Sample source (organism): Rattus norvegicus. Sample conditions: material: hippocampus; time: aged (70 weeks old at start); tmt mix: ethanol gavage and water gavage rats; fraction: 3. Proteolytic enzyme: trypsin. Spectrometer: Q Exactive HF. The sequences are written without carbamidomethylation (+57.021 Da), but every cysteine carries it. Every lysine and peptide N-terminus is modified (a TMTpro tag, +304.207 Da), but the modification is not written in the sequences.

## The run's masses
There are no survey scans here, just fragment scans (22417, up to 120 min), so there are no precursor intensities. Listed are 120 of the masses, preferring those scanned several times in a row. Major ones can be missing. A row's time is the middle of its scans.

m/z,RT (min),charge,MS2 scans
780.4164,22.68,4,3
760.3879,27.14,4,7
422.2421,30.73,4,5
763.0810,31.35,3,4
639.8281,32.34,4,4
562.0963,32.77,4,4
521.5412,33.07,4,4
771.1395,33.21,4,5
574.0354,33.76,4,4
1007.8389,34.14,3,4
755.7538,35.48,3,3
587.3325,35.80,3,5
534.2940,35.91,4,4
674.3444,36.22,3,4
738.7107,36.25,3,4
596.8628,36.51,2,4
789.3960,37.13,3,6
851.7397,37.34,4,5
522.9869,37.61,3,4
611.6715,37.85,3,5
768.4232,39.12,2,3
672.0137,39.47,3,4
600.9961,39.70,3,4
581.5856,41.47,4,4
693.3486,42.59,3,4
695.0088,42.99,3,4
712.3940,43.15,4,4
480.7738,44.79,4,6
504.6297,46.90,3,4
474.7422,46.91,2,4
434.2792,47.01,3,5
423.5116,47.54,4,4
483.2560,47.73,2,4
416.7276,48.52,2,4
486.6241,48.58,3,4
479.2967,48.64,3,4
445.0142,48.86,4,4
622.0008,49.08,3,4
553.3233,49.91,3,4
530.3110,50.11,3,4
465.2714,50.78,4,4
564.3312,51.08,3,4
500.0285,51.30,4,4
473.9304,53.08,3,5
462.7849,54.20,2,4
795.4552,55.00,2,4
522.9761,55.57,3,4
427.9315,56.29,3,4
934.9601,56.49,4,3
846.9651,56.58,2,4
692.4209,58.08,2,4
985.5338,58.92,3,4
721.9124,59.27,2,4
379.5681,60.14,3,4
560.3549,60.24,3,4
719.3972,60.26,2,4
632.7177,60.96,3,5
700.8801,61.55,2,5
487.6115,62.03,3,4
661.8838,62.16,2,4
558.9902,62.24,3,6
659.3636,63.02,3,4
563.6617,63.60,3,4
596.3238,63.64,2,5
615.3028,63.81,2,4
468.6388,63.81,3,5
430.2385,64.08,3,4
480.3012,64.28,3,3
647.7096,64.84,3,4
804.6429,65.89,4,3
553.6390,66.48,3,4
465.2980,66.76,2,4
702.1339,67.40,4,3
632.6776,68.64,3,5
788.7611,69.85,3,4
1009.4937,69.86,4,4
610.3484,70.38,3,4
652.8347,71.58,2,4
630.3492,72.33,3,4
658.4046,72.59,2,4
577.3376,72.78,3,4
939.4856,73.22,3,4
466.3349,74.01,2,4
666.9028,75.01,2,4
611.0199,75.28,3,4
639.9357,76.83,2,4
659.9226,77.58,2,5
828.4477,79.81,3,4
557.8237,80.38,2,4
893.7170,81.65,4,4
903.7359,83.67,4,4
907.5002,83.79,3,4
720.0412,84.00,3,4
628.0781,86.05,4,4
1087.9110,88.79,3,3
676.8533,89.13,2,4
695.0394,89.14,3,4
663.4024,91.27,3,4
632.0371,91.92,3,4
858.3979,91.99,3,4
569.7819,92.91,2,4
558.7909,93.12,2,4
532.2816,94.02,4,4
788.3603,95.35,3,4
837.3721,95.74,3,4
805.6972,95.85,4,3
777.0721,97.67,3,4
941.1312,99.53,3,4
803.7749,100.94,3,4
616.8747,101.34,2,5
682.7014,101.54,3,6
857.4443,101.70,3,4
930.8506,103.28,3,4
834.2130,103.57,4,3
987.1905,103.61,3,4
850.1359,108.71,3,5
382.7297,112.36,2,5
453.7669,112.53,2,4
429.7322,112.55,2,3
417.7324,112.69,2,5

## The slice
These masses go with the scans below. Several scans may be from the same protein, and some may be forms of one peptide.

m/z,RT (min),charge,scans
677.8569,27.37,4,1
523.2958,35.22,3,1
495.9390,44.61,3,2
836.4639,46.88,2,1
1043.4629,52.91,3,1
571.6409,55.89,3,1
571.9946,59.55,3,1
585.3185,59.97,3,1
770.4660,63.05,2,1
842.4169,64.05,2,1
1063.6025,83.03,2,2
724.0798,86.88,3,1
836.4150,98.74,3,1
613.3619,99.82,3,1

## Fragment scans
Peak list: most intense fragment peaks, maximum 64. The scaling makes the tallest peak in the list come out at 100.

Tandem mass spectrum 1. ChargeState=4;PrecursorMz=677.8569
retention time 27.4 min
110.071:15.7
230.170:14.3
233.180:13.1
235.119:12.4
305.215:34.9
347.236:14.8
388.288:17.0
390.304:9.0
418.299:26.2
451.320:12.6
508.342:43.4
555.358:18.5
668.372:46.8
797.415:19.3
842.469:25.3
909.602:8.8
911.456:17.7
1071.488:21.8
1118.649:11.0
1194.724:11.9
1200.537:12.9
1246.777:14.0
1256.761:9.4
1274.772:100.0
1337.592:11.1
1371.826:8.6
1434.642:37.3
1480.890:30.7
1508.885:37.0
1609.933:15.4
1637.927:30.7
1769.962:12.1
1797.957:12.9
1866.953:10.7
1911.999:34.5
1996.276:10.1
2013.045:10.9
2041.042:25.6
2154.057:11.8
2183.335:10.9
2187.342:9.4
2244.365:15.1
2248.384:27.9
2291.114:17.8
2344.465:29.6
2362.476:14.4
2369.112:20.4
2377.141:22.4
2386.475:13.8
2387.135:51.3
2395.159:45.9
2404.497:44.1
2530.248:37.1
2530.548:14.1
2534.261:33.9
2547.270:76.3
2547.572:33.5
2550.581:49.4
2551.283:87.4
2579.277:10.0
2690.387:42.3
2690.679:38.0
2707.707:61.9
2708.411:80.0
Fragment annotation: 451.32: y1; 508.34: y2; 668.37: y3; 797.42: y4; 911.46: y5; 1071.49: y6; 1200.54: y7; 1337.59: y8; 1434.64: y9; 1866.95: y10; 2154.06: y13; 2291.11: y14; 418.30: b1; 555.36: b2; 842.47: b5; 1274.77: b6; 1371.83: b7; 1508.89: b8; 1637.93: b9; 1797.96: b10; 1912.00: b11; 2041.04: b12; 1256.76: b6-18; 390.30: a1; 1246.78: a6; 1480.89: a8; 1609.93: a9; 1769.96: a10; 2013.05: a12; 2708.41: prec; 110.07: Imm-H; 305.22: tag ion
Possible identities:
1. IHTGEKPHECNECGK (confidence 99%)
From: Zinc finger protein with KRAB and SCAN domains 1 (Zkscan1, Q4KLI1)

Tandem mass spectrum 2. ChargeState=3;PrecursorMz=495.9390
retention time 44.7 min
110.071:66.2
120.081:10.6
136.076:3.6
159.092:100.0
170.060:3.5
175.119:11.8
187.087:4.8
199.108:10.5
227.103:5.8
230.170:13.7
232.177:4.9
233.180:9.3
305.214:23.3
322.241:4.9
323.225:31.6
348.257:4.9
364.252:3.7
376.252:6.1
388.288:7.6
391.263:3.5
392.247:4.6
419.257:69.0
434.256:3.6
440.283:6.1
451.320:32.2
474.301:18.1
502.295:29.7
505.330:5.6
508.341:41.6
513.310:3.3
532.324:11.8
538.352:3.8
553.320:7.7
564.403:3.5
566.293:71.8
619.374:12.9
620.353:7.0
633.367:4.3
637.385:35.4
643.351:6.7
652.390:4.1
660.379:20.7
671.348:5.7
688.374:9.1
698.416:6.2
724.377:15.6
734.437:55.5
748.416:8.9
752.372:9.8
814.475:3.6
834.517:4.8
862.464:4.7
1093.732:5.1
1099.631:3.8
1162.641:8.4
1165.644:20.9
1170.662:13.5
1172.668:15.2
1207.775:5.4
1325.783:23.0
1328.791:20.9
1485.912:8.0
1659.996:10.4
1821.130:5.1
Fragment annotation: 451.32: y1; 508.34: y2; 637.39: y3; 734.44: y4; 419.26: b1; 566.29: b2; 752.37: b3; 619.37: y3-18; 620.35: y3-17; 502.30: b2-64; 688.37: b3-64; 391.26: a1; 724.38: a3; 199.11: PE-28 internal; 227.10: PE internal; 159.09: Imm-W; 305.21: tag ion
Possible identities:
1. NM[Oxidation]WPEGK (confidence 99%)
From: Unconventional myosin-Id (Myo1d, Q63357)

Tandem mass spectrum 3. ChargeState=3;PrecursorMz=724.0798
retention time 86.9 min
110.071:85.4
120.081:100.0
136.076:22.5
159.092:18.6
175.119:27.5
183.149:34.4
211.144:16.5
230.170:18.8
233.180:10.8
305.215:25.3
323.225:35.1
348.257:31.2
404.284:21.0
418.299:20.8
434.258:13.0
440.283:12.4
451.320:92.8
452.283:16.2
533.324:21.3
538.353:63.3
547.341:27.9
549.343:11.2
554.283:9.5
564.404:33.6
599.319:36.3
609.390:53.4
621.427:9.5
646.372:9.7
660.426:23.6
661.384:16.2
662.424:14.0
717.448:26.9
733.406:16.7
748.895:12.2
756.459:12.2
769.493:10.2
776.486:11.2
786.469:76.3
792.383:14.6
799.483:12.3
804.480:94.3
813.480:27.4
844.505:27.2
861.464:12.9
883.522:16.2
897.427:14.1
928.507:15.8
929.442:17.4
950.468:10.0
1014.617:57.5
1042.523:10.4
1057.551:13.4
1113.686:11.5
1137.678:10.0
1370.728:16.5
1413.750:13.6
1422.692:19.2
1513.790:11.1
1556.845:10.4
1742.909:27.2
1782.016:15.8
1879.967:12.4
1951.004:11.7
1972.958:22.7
Fragment annotation: 451.32: y1; 538.35: y2; 609.39: y3; 756.46: y4; 813.48: y5; 928.51: y6; 1057.55: y7; 434.26: b1; 547.34: b2; 660.43: b3; 717.45: b4; 804.48: b5; 1014.62: b7; 1113.69: b8; 786.47: b5-18; 883.52: b6-18; 776.49: a5; 183.15: PL-28 internal; 211.14: PL internal; 554.28: PLVEN[Deamidated] internal; 120.08: Imm-F; 305.22: tag ion
Possible identities:
1. ELLGSPLVEN[Deamidated]GFASK (confidence 90%)
From: E3 SUMO-protein ligase RanBP2 (Ranbp2, A0A8I5YC36)

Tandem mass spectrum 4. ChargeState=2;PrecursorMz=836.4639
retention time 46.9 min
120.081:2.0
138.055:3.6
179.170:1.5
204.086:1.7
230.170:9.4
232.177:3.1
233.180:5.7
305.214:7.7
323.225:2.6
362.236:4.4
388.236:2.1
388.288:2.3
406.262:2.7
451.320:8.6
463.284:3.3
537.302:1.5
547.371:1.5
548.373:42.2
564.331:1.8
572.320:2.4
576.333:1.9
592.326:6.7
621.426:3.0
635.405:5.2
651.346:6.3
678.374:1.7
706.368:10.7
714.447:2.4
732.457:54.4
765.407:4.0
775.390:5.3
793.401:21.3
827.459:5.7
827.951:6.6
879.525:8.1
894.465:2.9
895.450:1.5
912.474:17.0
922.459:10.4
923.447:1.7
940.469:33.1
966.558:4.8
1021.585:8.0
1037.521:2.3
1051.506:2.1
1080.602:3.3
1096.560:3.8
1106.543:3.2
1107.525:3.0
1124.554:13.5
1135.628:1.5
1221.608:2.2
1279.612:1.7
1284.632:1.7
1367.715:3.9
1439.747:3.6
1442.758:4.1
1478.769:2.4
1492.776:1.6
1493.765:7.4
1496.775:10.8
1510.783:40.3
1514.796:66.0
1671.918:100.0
Fragment annotation: 451.32: y1; 548.37: y2; 635.41: y3; 732.46: y4; 879.53: y5; 966.56: y6; 1080.60: y7; 362.24: b1; 463.28: b2; 592.33: b3; 706.37: b4; 793.40: b5; 940.47: b6; 1037.52: b7; 1124.55: b8; 1221.61: b9; 714.45: y4-18; 775.39: b5-18; 922.46: b6-18; 923.45: b6-17; 1106.54: b8-18; 1107.53: b8-17; 564.33: a3; 678.37: a4; 765.41: a5; 912.47: a6; 1096.56: a8; 827.46: prec-18(2+); 827.95: prec-17(2+); 1671.92: prec; 120.08: Imm-F; 305.21: tag ion
Possible identities:
1. GTENSFPSPK (confidence 99%)
From: Nuclear distribution protein nudE-like 1 (Ndel1, Q78PB6)

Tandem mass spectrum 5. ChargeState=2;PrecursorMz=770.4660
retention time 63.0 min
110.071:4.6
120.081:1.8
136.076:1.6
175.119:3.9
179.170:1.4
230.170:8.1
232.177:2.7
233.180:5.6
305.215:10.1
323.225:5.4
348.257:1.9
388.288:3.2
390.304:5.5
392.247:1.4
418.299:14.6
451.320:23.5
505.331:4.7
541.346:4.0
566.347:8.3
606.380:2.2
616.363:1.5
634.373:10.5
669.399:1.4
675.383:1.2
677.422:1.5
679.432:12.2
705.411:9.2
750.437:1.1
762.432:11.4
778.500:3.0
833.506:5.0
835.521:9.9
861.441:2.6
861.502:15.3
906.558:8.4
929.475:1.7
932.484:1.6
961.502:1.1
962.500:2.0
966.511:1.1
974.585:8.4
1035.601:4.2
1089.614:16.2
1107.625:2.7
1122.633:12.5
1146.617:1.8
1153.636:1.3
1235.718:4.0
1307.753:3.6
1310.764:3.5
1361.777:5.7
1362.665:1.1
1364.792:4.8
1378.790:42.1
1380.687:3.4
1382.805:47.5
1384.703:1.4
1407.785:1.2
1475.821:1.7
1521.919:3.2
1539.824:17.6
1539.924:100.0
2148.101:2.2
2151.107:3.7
Fragment annotation: 451.32: y1; 566.35: y2; 679.43: y3; 778.50: y4; 835.52: y5; 906.56: y6; 1035.60: y7; 1122.63: y8; 418.30: b1; 505.33: b2; 634.37: b3; 705.41: b4; 762.43: b5; 861.50: b6; 974.59: b7; 1089.61: b8; 616.36: b3-18; 390.30: a1; 606.38: a3; 833.51: a6; 1539.92: prec; 305.22: tag ion
Possible identities:
1. LSEAGVLDK (confidence 99%)
From: a variant or close relative of Glutamate receptor 4 (Gria4, P19493)

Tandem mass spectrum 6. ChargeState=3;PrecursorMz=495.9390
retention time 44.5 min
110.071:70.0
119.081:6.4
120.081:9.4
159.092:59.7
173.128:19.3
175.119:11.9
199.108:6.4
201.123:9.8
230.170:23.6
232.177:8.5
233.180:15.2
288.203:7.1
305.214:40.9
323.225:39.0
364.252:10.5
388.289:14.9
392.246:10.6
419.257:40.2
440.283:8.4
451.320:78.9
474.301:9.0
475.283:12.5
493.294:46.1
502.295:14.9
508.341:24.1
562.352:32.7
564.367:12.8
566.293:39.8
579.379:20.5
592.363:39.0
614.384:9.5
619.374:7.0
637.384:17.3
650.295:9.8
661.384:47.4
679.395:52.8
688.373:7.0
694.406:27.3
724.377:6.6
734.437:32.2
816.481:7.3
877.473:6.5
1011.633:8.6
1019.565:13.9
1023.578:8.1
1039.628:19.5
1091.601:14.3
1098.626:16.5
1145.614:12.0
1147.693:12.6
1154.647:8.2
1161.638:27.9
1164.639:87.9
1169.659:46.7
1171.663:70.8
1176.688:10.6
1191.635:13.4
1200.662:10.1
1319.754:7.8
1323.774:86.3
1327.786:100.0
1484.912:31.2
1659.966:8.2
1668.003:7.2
Same precursor as scan 2 and at about the same time. Shared peaks include that scan's b1, b2, y1, y2, y3 and y4.
Fragment annotation: 451.32: y1; 508.34: y2; 637.38: y3; 734.44: y4; 419.26: b1; 566.29: b2; 619.37: y3-18; 502.30: b2-64; 688.37: b3-64; 724.38: a3; 159.09: Imm-W; 305.21: tag ion
Possible identities:
1. NM[Oxidation]WPEGK (confidence 99%)
From: Unconventional myosin-Id (Myo1d, Q63357)

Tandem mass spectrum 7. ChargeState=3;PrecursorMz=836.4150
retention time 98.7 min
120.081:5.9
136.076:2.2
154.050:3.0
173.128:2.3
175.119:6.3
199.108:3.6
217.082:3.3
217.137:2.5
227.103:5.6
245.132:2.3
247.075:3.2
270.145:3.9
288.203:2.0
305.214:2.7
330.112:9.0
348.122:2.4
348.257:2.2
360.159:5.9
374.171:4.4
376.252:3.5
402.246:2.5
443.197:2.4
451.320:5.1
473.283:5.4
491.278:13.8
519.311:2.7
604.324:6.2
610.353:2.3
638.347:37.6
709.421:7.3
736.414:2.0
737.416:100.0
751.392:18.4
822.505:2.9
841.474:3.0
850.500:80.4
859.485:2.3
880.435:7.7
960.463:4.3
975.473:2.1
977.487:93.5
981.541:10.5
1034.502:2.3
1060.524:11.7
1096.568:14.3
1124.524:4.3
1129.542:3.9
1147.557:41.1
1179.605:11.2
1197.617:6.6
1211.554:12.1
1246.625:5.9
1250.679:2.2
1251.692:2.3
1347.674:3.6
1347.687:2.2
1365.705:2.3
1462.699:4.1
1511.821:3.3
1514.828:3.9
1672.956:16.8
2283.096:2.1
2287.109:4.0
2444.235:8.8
Fragment annotation: 175.12: y1; 288.20: y2; 402.25: y3; 473.28: y4; 604.32: y5; 751.39: y6; 880.44: y7; 977.49: y8; 1124.52: y9; 1211.55: y10; 376.25: b1; 491.28: b2; 638.35: b3; 737.42: b4; 850.50: b5; 981.54: b6; 1096.57: b7; 1197.62: b8; 960.46: y8-17; 1060.52: y9-64; 1147.56: y10-64; 1246.63: y11-64; 1347.67: y12-64; 1462.70: y13-64; 1179.61: b8-18; 1365.71: b10-18; 348.26: a1; 610.35: a3; 709.42: a4; 822.51: a5; 199.11: PE-28 internal; 217.08: DT internal; 217.14: LM-28 internal; 227.10: PE internal; 245.13: LM internal; 247.08: MD internal; 330.11: MDT-18 internal; 348.12: MDT internal; 360.16: LMD internal; 374.17: PEF internal; 120.08: Imm-F; 305.21: tag ion
Possible identities:
1. ADFVLMDTVSM[Oxidation]PEFMANLR (confidence 99%)
From: Unconventional myosin-Id (Myo1d, Q63357)

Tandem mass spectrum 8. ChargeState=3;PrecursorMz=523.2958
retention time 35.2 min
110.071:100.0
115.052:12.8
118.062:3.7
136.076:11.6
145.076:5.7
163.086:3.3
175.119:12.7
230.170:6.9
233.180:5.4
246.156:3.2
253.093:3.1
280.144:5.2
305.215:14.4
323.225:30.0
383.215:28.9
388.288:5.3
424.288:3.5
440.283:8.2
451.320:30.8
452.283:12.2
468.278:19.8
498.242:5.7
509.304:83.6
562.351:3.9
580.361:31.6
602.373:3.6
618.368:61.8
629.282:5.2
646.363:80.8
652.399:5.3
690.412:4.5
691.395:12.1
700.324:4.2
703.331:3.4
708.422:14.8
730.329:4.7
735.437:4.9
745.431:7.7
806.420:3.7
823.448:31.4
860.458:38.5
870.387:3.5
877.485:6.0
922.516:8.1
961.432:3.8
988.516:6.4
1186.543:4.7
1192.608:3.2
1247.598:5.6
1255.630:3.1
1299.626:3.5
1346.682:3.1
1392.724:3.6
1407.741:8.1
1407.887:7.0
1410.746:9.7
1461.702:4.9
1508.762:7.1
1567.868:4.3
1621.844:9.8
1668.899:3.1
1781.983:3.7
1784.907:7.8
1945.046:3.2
Fragment annotation: 451.32: y1; 580.36: y2; 708.42: y3; 823.45: y4; 922.52: y5; 452.28: b1; 509.30: b2; 646.36: b3; 745.43: b4; 860.46: b5; 988.52: b6; 562.35: y2-18; 690.41: y3-18; 691.40: y3-17; 806.42: y4-17; 424.29: a1; 618.37: a3; 1567.87: prec; 110.07: Imm-H; 305.22: tag ion
Possible identities:
1. FGHVDQEK (confidence 99%)
From: E3 SUMO-protein ligase RanBP2 (Ranbp2, A0A8I5YC36)

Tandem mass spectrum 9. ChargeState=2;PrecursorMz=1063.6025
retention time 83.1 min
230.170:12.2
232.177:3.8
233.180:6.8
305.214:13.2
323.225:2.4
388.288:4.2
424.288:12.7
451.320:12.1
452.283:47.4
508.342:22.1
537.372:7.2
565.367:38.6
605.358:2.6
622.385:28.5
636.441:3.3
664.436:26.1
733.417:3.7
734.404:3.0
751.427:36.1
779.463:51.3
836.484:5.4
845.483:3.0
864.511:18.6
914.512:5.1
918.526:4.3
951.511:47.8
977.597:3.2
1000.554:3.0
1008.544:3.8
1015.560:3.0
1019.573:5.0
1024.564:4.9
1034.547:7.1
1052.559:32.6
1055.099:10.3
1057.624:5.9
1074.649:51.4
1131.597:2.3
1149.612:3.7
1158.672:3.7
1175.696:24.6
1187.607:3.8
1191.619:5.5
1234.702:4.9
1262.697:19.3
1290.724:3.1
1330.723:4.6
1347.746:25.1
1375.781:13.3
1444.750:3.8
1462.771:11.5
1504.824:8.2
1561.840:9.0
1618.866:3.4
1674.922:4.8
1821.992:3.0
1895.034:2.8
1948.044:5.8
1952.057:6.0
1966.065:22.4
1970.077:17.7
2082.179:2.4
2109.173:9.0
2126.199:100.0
Fragment annotation: 451.32: y1; 508.34: y2; 622.39: y3; 751.43: y4; 864.51: y5; 977.60: y6; 1074.65: y7; 1175.70: y8; 1290.72: y9; 1347.75: y10; 1462.77: y11; 1561.84: y12; 1674.92: y13; 452.28: b1; 565.37: b2; 664.44: b3; 779.46: b4; 836.48: b5; 951.51: b6; 1052.56: b7; 1149.61: b8; 1262.70: b9; 1375.78: b10; 1504.82: b11; 1618.87: b12; 605.36: y3-17; 733.42: y4-18; 734.40: y4-17; 1057.62: y7-17; 1158.67: y8-17; 1330.72: y10-17; 1444.75: y11-18; 1034.55: b7-18; 1131.60: b8-18; 424.29: a1; 537.37: a2; 636.44: a3; 1024.56: a7; 1234.70: a9; 1055.10: prec-17(2+); 2126.20: prec; 305.21: tag ion
Possible identities:
1. FIVDGDTPLIENGK (confidence 99%)
From: Unconventional myosin-Id (Myo1d, Q63357)

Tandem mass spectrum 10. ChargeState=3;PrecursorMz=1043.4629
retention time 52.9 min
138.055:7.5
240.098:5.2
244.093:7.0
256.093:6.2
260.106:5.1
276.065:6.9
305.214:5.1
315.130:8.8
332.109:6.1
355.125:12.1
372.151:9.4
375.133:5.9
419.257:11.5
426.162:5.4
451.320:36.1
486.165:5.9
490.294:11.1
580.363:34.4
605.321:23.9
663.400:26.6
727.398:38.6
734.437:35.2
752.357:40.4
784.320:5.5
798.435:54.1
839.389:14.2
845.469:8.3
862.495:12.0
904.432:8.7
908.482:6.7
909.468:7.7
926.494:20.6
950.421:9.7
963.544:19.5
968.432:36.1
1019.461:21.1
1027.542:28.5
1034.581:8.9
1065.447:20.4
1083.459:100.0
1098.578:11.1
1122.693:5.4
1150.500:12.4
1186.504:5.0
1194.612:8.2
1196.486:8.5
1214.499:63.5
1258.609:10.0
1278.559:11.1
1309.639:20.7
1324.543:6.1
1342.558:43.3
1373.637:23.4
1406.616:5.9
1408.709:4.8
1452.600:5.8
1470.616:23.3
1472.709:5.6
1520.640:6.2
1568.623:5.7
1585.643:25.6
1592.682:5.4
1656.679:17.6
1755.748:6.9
Fragment annotation: 451.32: y1; 580.36: y2; 727.40: y3; 798.44: y4; 926.49: y5; 1027.54: y6; 1098.58: y7; 1258.61: y8; 1373.64: y9; 1472.71: y10; 419.26: b1; 490.29: b2; 605.32: b3; 752.36: b4; 839.39: b5; 968.43: b6; 1083.46: b7; 1214.50: b8; 1342.56: b9; 1470.62: b10; 1585.64: b11; 1656.68: b12; 1755.75: b13; 663.40: y3-64; 734.44: y4-64; 862.50: y5-64; 908.48: y5-18; 909.47: y5-17; 963.54: y6-64; 1034.58: y7-64; 1194.61: y8-64; 1309.64: y9-64; 1408.71: y10-64; 904.43: b6-64; 950.42: b6-18; 1019.46: b7-64; 1065.45: b7-18; 1150.50: b8-64; 1196.49: b8-18; 1278.56: b9-64; 1324.54: b9-18; 1406.62: b10-64; 1452.60: b10-18; 1568.62: b11-17; 1592.68: b12-64; 1186.50: a8; 244.09: QD internal; 260.11: MQ internal; 276.07: DC internal; 315.13: QDA internal; 332.11: SED internal; 372.15: QQD internal; 375.13: DMQ internal; 305.21: tag ion
Possible identities:
1. NADM[Oxidation]SEDMQQDAVDCATQAM[Oxidation]EK (confidence 99%)
From: Dynein light chain 2, cytoplasmic (Dynll2, Q78P75)

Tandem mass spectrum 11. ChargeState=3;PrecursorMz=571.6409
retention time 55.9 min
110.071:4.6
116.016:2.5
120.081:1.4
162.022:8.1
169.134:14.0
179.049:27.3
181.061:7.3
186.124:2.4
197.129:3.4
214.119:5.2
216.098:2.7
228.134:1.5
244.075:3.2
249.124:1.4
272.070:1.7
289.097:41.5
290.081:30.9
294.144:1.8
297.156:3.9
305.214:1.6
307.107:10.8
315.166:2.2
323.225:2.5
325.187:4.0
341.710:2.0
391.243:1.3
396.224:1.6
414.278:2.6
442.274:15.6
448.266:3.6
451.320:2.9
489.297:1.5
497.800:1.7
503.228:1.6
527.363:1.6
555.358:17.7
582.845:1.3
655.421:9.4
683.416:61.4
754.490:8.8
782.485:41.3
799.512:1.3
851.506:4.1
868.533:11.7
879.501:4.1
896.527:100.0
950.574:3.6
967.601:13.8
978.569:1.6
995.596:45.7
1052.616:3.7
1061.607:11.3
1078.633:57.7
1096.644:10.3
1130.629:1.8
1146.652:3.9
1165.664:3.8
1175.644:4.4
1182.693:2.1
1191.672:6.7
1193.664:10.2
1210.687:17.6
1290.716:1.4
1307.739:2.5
Fragment annotation: 179.05: y1; 307.11: y2; 503.23: y4; 442.27: b1; 555.36: b2; 683.42: b3; 782.49: b4; 896.53: b5; 995.60: b6; 1096.64: b7; 1210.69: b8; 1307.74: b9; 289.10: y2-18; 290.08: y2-17; 879.50: b5-17; 978.57: b6-17; 489.30: b6-18(2+); 1078.63: b7-18; 1193.66: b8-17; 1290.72: b9-17; 414.28: a1; 527.36: a2; 655.42: a3; 754.49: a4; 868.53: a5; 967.60: a6; 1182.69: a8; 169.13: PV-28 internal; 186.12: VN-28 internal; 197.13: PV internal; 214.12: VN internal; 216.10: TN internal; 228.13: QV internal; 297.16: NVT-18 internal; 315.17: NVT internal; 325.19: PVQ internal; 110.07: Imm-H; 305.21: tag ion
Possible identities:
1. HLQVNVTNPVQC (confidence 99%)
From: Unconventional myosin-Id (Myo1d, Q63357)

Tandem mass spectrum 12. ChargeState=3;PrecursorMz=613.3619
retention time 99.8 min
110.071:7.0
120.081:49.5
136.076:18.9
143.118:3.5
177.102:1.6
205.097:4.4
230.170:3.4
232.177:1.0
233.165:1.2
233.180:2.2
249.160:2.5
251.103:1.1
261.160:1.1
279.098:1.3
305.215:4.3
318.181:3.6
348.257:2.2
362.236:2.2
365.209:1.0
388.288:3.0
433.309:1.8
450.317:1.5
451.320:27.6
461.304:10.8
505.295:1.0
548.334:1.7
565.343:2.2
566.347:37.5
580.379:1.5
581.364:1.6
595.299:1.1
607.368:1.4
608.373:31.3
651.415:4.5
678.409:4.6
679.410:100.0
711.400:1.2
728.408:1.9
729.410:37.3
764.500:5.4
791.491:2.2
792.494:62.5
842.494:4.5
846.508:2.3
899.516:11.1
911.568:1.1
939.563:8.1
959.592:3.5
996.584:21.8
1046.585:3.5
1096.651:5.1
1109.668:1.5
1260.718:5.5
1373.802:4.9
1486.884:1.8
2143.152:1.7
Fragment annotation: 451.32: y1; 566.35: y2; 729.41: y3; 365.21: y3(2+); 842.49: y4; 899.52: y5; 1046.59: y6; 362.24: b1; 461.30: b2; 608.37: b3; 679.41: b4; 792.49: b5; 939.56: b6; 996.58: b7; 1109.67: b8; 548.33: y2-18; 711.40: y3-18; 433.31: a2; 580.38: a3; 651.42: a4; 764.50: a5; 911.57: a6; 177.10: FG-28 internal; 205.10: FG internal; 233.17: IF-28 internal; 251.10: YD-28 internal; 261.16: IF internal; 279.10: YD internal; 318.18: VFA internal; 120.08: Imm-F; 136.08: Imm-Y; 305.22: tag ion
Possible identities:
1. GVFAIFGLYDK (confidence 99%)
From: Glutamate receptor 4 (Gria4, P19493)

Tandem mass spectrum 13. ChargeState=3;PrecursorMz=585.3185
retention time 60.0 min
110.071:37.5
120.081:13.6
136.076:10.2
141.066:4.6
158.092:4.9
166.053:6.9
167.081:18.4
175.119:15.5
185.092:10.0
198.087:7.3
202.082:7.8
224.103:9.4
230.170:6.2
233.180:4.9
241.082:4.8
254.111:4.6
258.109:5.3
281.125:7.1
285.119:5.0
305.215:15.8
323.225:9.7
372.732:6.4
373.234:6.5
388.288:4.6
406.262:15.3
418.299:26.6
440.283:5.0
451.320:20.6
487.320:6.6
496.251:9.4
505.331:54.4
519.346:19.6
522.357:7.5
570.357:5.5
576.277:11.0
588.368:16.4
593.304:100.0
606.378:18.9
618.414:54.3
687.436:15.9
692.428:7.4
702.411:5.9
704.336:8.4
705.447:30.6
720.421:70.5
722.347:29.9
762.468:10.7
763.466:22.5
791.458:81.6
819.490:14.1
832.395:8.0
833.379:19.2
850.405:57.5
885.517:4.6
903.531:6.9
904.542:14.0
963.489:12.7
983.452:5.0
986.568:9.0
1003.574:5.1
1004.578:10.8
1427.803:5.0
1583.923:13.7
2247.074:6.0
Fragment annotation: 175.12: y1; 496.25: y4; 593.30: y5; 722.35: y6; 850.41: y7; 963.49: y8; 418.30: b1; 519.35: b2; 606.38: b3; 720.42: b4; 791.46: b5; 904.54: b6; 158.09: y1-17; 576.28: y5-17; 704.34: y6-18; 832.40: y7-18; 833.38: y7-17; 588.37: b3-18; 702.41: b4-18; 692.43: a4; 763.47: a5; 167.08: PS-18 internal; 185.09: PS internal; 202.08: SN internal; 258.11: QE internal; 120.08: Imm-F; 305.22: tag ion
Possible identities:
1. LTSNALQEPSSFR (confidence 99%)
From: 3'-5' RNA helicase YTHDC2 (Ythdc2, A0A8I5ZKH1)

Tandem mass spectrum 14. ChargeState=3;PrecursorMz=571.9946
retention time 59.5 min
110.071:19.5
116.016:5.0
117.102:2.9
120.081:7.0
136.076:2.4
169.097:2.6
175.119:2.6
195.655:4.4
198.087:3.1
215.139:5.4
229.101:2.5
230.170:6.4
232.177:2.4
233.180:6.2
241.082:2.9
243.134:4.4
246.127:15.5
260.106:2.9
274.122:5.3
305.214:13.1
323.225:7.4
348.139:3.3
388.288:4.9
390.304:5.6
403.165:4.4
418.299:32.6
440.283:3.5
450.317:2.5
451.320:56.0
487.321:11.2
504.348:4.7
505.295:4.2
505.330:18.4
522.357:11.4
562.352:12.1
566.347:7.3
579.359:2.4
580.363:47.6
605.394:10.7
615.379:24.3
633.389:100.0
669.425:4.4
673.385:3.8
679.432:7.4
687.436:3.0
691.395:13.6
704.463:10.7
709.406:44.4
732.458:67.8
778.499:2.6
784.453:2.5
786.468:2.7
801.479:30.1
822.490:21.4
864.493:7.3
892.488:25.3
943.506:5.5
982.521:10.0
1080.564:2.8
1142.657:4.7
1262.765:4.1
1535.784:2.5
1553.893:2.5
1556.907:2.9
Fragment annotation: 451.32: y1; 580.36: y2; 709.41: y3; 822.49: y4; 982.52: y5; 418.30: b1; 505.33: b2; 633.39: b3; 732.46: b4; 892.49: b5; 562.35: y2-18; 691.40: y3-18; 487.32: b2-18; 615.38: b3-18; 390.30: a1; 605.39: a3; 704.46: a4; 864.49: a5; 215.14: LE-28 internal; 243.13: LE internal; 246.13: CL-28 internal; 260.11: VC internal; 274.12: CL internal; 403.17: CLE internal; 305.21: tag ion
Possible identities:
1. ISQVCLEEK (confidence 99%)
From: a variant or close relative of FRY microtubule binding protein (Fry, A0A096MKB4)

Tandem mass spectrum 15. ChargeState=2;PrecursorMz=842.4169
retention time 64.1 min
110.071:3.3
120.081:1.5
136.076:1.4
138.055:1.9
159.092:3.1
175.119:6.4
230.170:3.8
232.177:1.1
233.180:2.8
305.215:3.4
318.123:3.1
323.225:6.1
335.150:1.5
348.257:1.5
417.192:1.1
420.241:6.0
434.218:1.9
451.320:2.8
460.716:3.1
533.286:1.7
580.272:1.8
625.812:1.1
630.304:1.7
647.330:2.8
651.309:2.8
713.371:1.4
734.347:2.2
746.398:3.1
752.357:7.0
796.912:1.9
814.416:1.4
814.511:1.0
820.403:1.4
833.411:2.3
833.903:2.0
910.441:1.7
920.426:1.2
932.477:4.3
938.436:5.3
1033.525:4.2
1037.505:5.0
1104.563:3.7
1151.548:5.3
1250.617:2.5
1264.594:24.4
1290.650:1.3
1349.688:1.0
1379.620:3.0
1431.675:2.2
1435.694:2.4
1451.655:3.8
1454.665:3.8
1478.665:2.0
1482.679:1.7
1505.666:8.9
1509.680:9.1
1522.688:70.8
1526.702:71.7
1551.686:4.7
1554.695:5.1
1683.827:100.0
Fragment annotation: 175.12: y1; 335.15: y2; 434.22: y3; 533.29: y4; 647.33: y5; 746.40: y6; 932.48: y7; 1033.53: y8; 1104.56: y9; 1264.59: y10; 420.24: b1; 580.27: b2; 651.31: b3; 752.36: b4; 938.44: b5; 1037.51: b6; 1151.55: b7; 1250.62: b8; 1349.69: b9; 318.12: y2-17; 417.19: y3-17; 630.30: y5-17; 734.35: b4-18; 920.43: b5-18; 910.44: a5; 833.41: prec-18(2+); 833.90: prec-17(2+); 1683.83: prec; 159.09: Imm-W; 305.22: tag ion
Possible identities:
1. DCATWVNVVCR (confidence 99%)
From: FRY microtubule binding protein (Fry, A0A096MKB4)

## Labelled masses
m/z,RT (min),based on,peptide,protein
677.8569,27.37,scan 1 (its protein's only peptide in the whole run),IHTGEKPHECNECGK,Zkscan1 (rests on one peptide)
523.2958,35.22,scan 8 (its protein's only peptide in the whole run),FGHVDQEK,Ranbp2 (rests on one peptide)
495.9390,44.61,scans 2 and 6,NM[Oxidation]WPEGK,Myo1d
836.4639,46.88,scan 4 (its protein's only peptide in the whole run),GTENSFPSPK,Ndel1 (rests on one peptide)
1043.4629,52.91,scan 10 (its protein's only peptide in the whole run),NADM[Oxidation]SEDMQQDAVDCATQAM[Oxidation]EK,Dynll2 (rests on one peptide)
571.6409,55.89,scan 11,HLQVNVTNPVQC,Myo1d
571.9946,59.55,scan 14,ISQVCLEEK,a variant or close relative of Fry
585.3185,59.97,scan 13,LTSNALQEPSSFR,Ythdc2
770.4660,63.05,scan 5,LSEAGVLDK,a variant or close relative of Gria4
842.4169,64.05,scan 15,DCATWVNVVCR,Fry
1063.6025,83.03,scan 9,FIVDGDTPLIENGK,Myo1d
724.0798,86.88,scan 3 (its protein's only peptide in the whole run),ELLGSPLVEN[Deamidated]GFASK,Ranbp2 (rests on one peptide)
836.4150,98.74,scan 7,ADFVLMDTVSM[Oxidation]PEFMANLR,Myo1d
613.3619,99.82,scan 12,GVFAIFGLYDK,Gria4

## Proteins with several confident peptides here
- Scans 2, 6, 7, 9 and 11: 4 peptides of Unconventional myosin-Id (Myo1d, Q63357). These scans cover residues 12-30, 282-295, 545-551 and 959-970 of its 1006 residues.
- Scans 3 and 8: 2 peptides of E3 SUMO-protein ligase RanBP2 (Ranbp2, A0A8I5YC36). These scans cover residues 1379-1393 and 1735-1742 of its 3114 residues.
- Scans 5 and 12: 2 peptides of Glutamate receptor 4 (Gria4, P19493) or of its close relatives.
- Scans 14 and 15: 2 peptides of FRY microtubule binding protein (Fry, A0A096MKB4) or of its close relatives.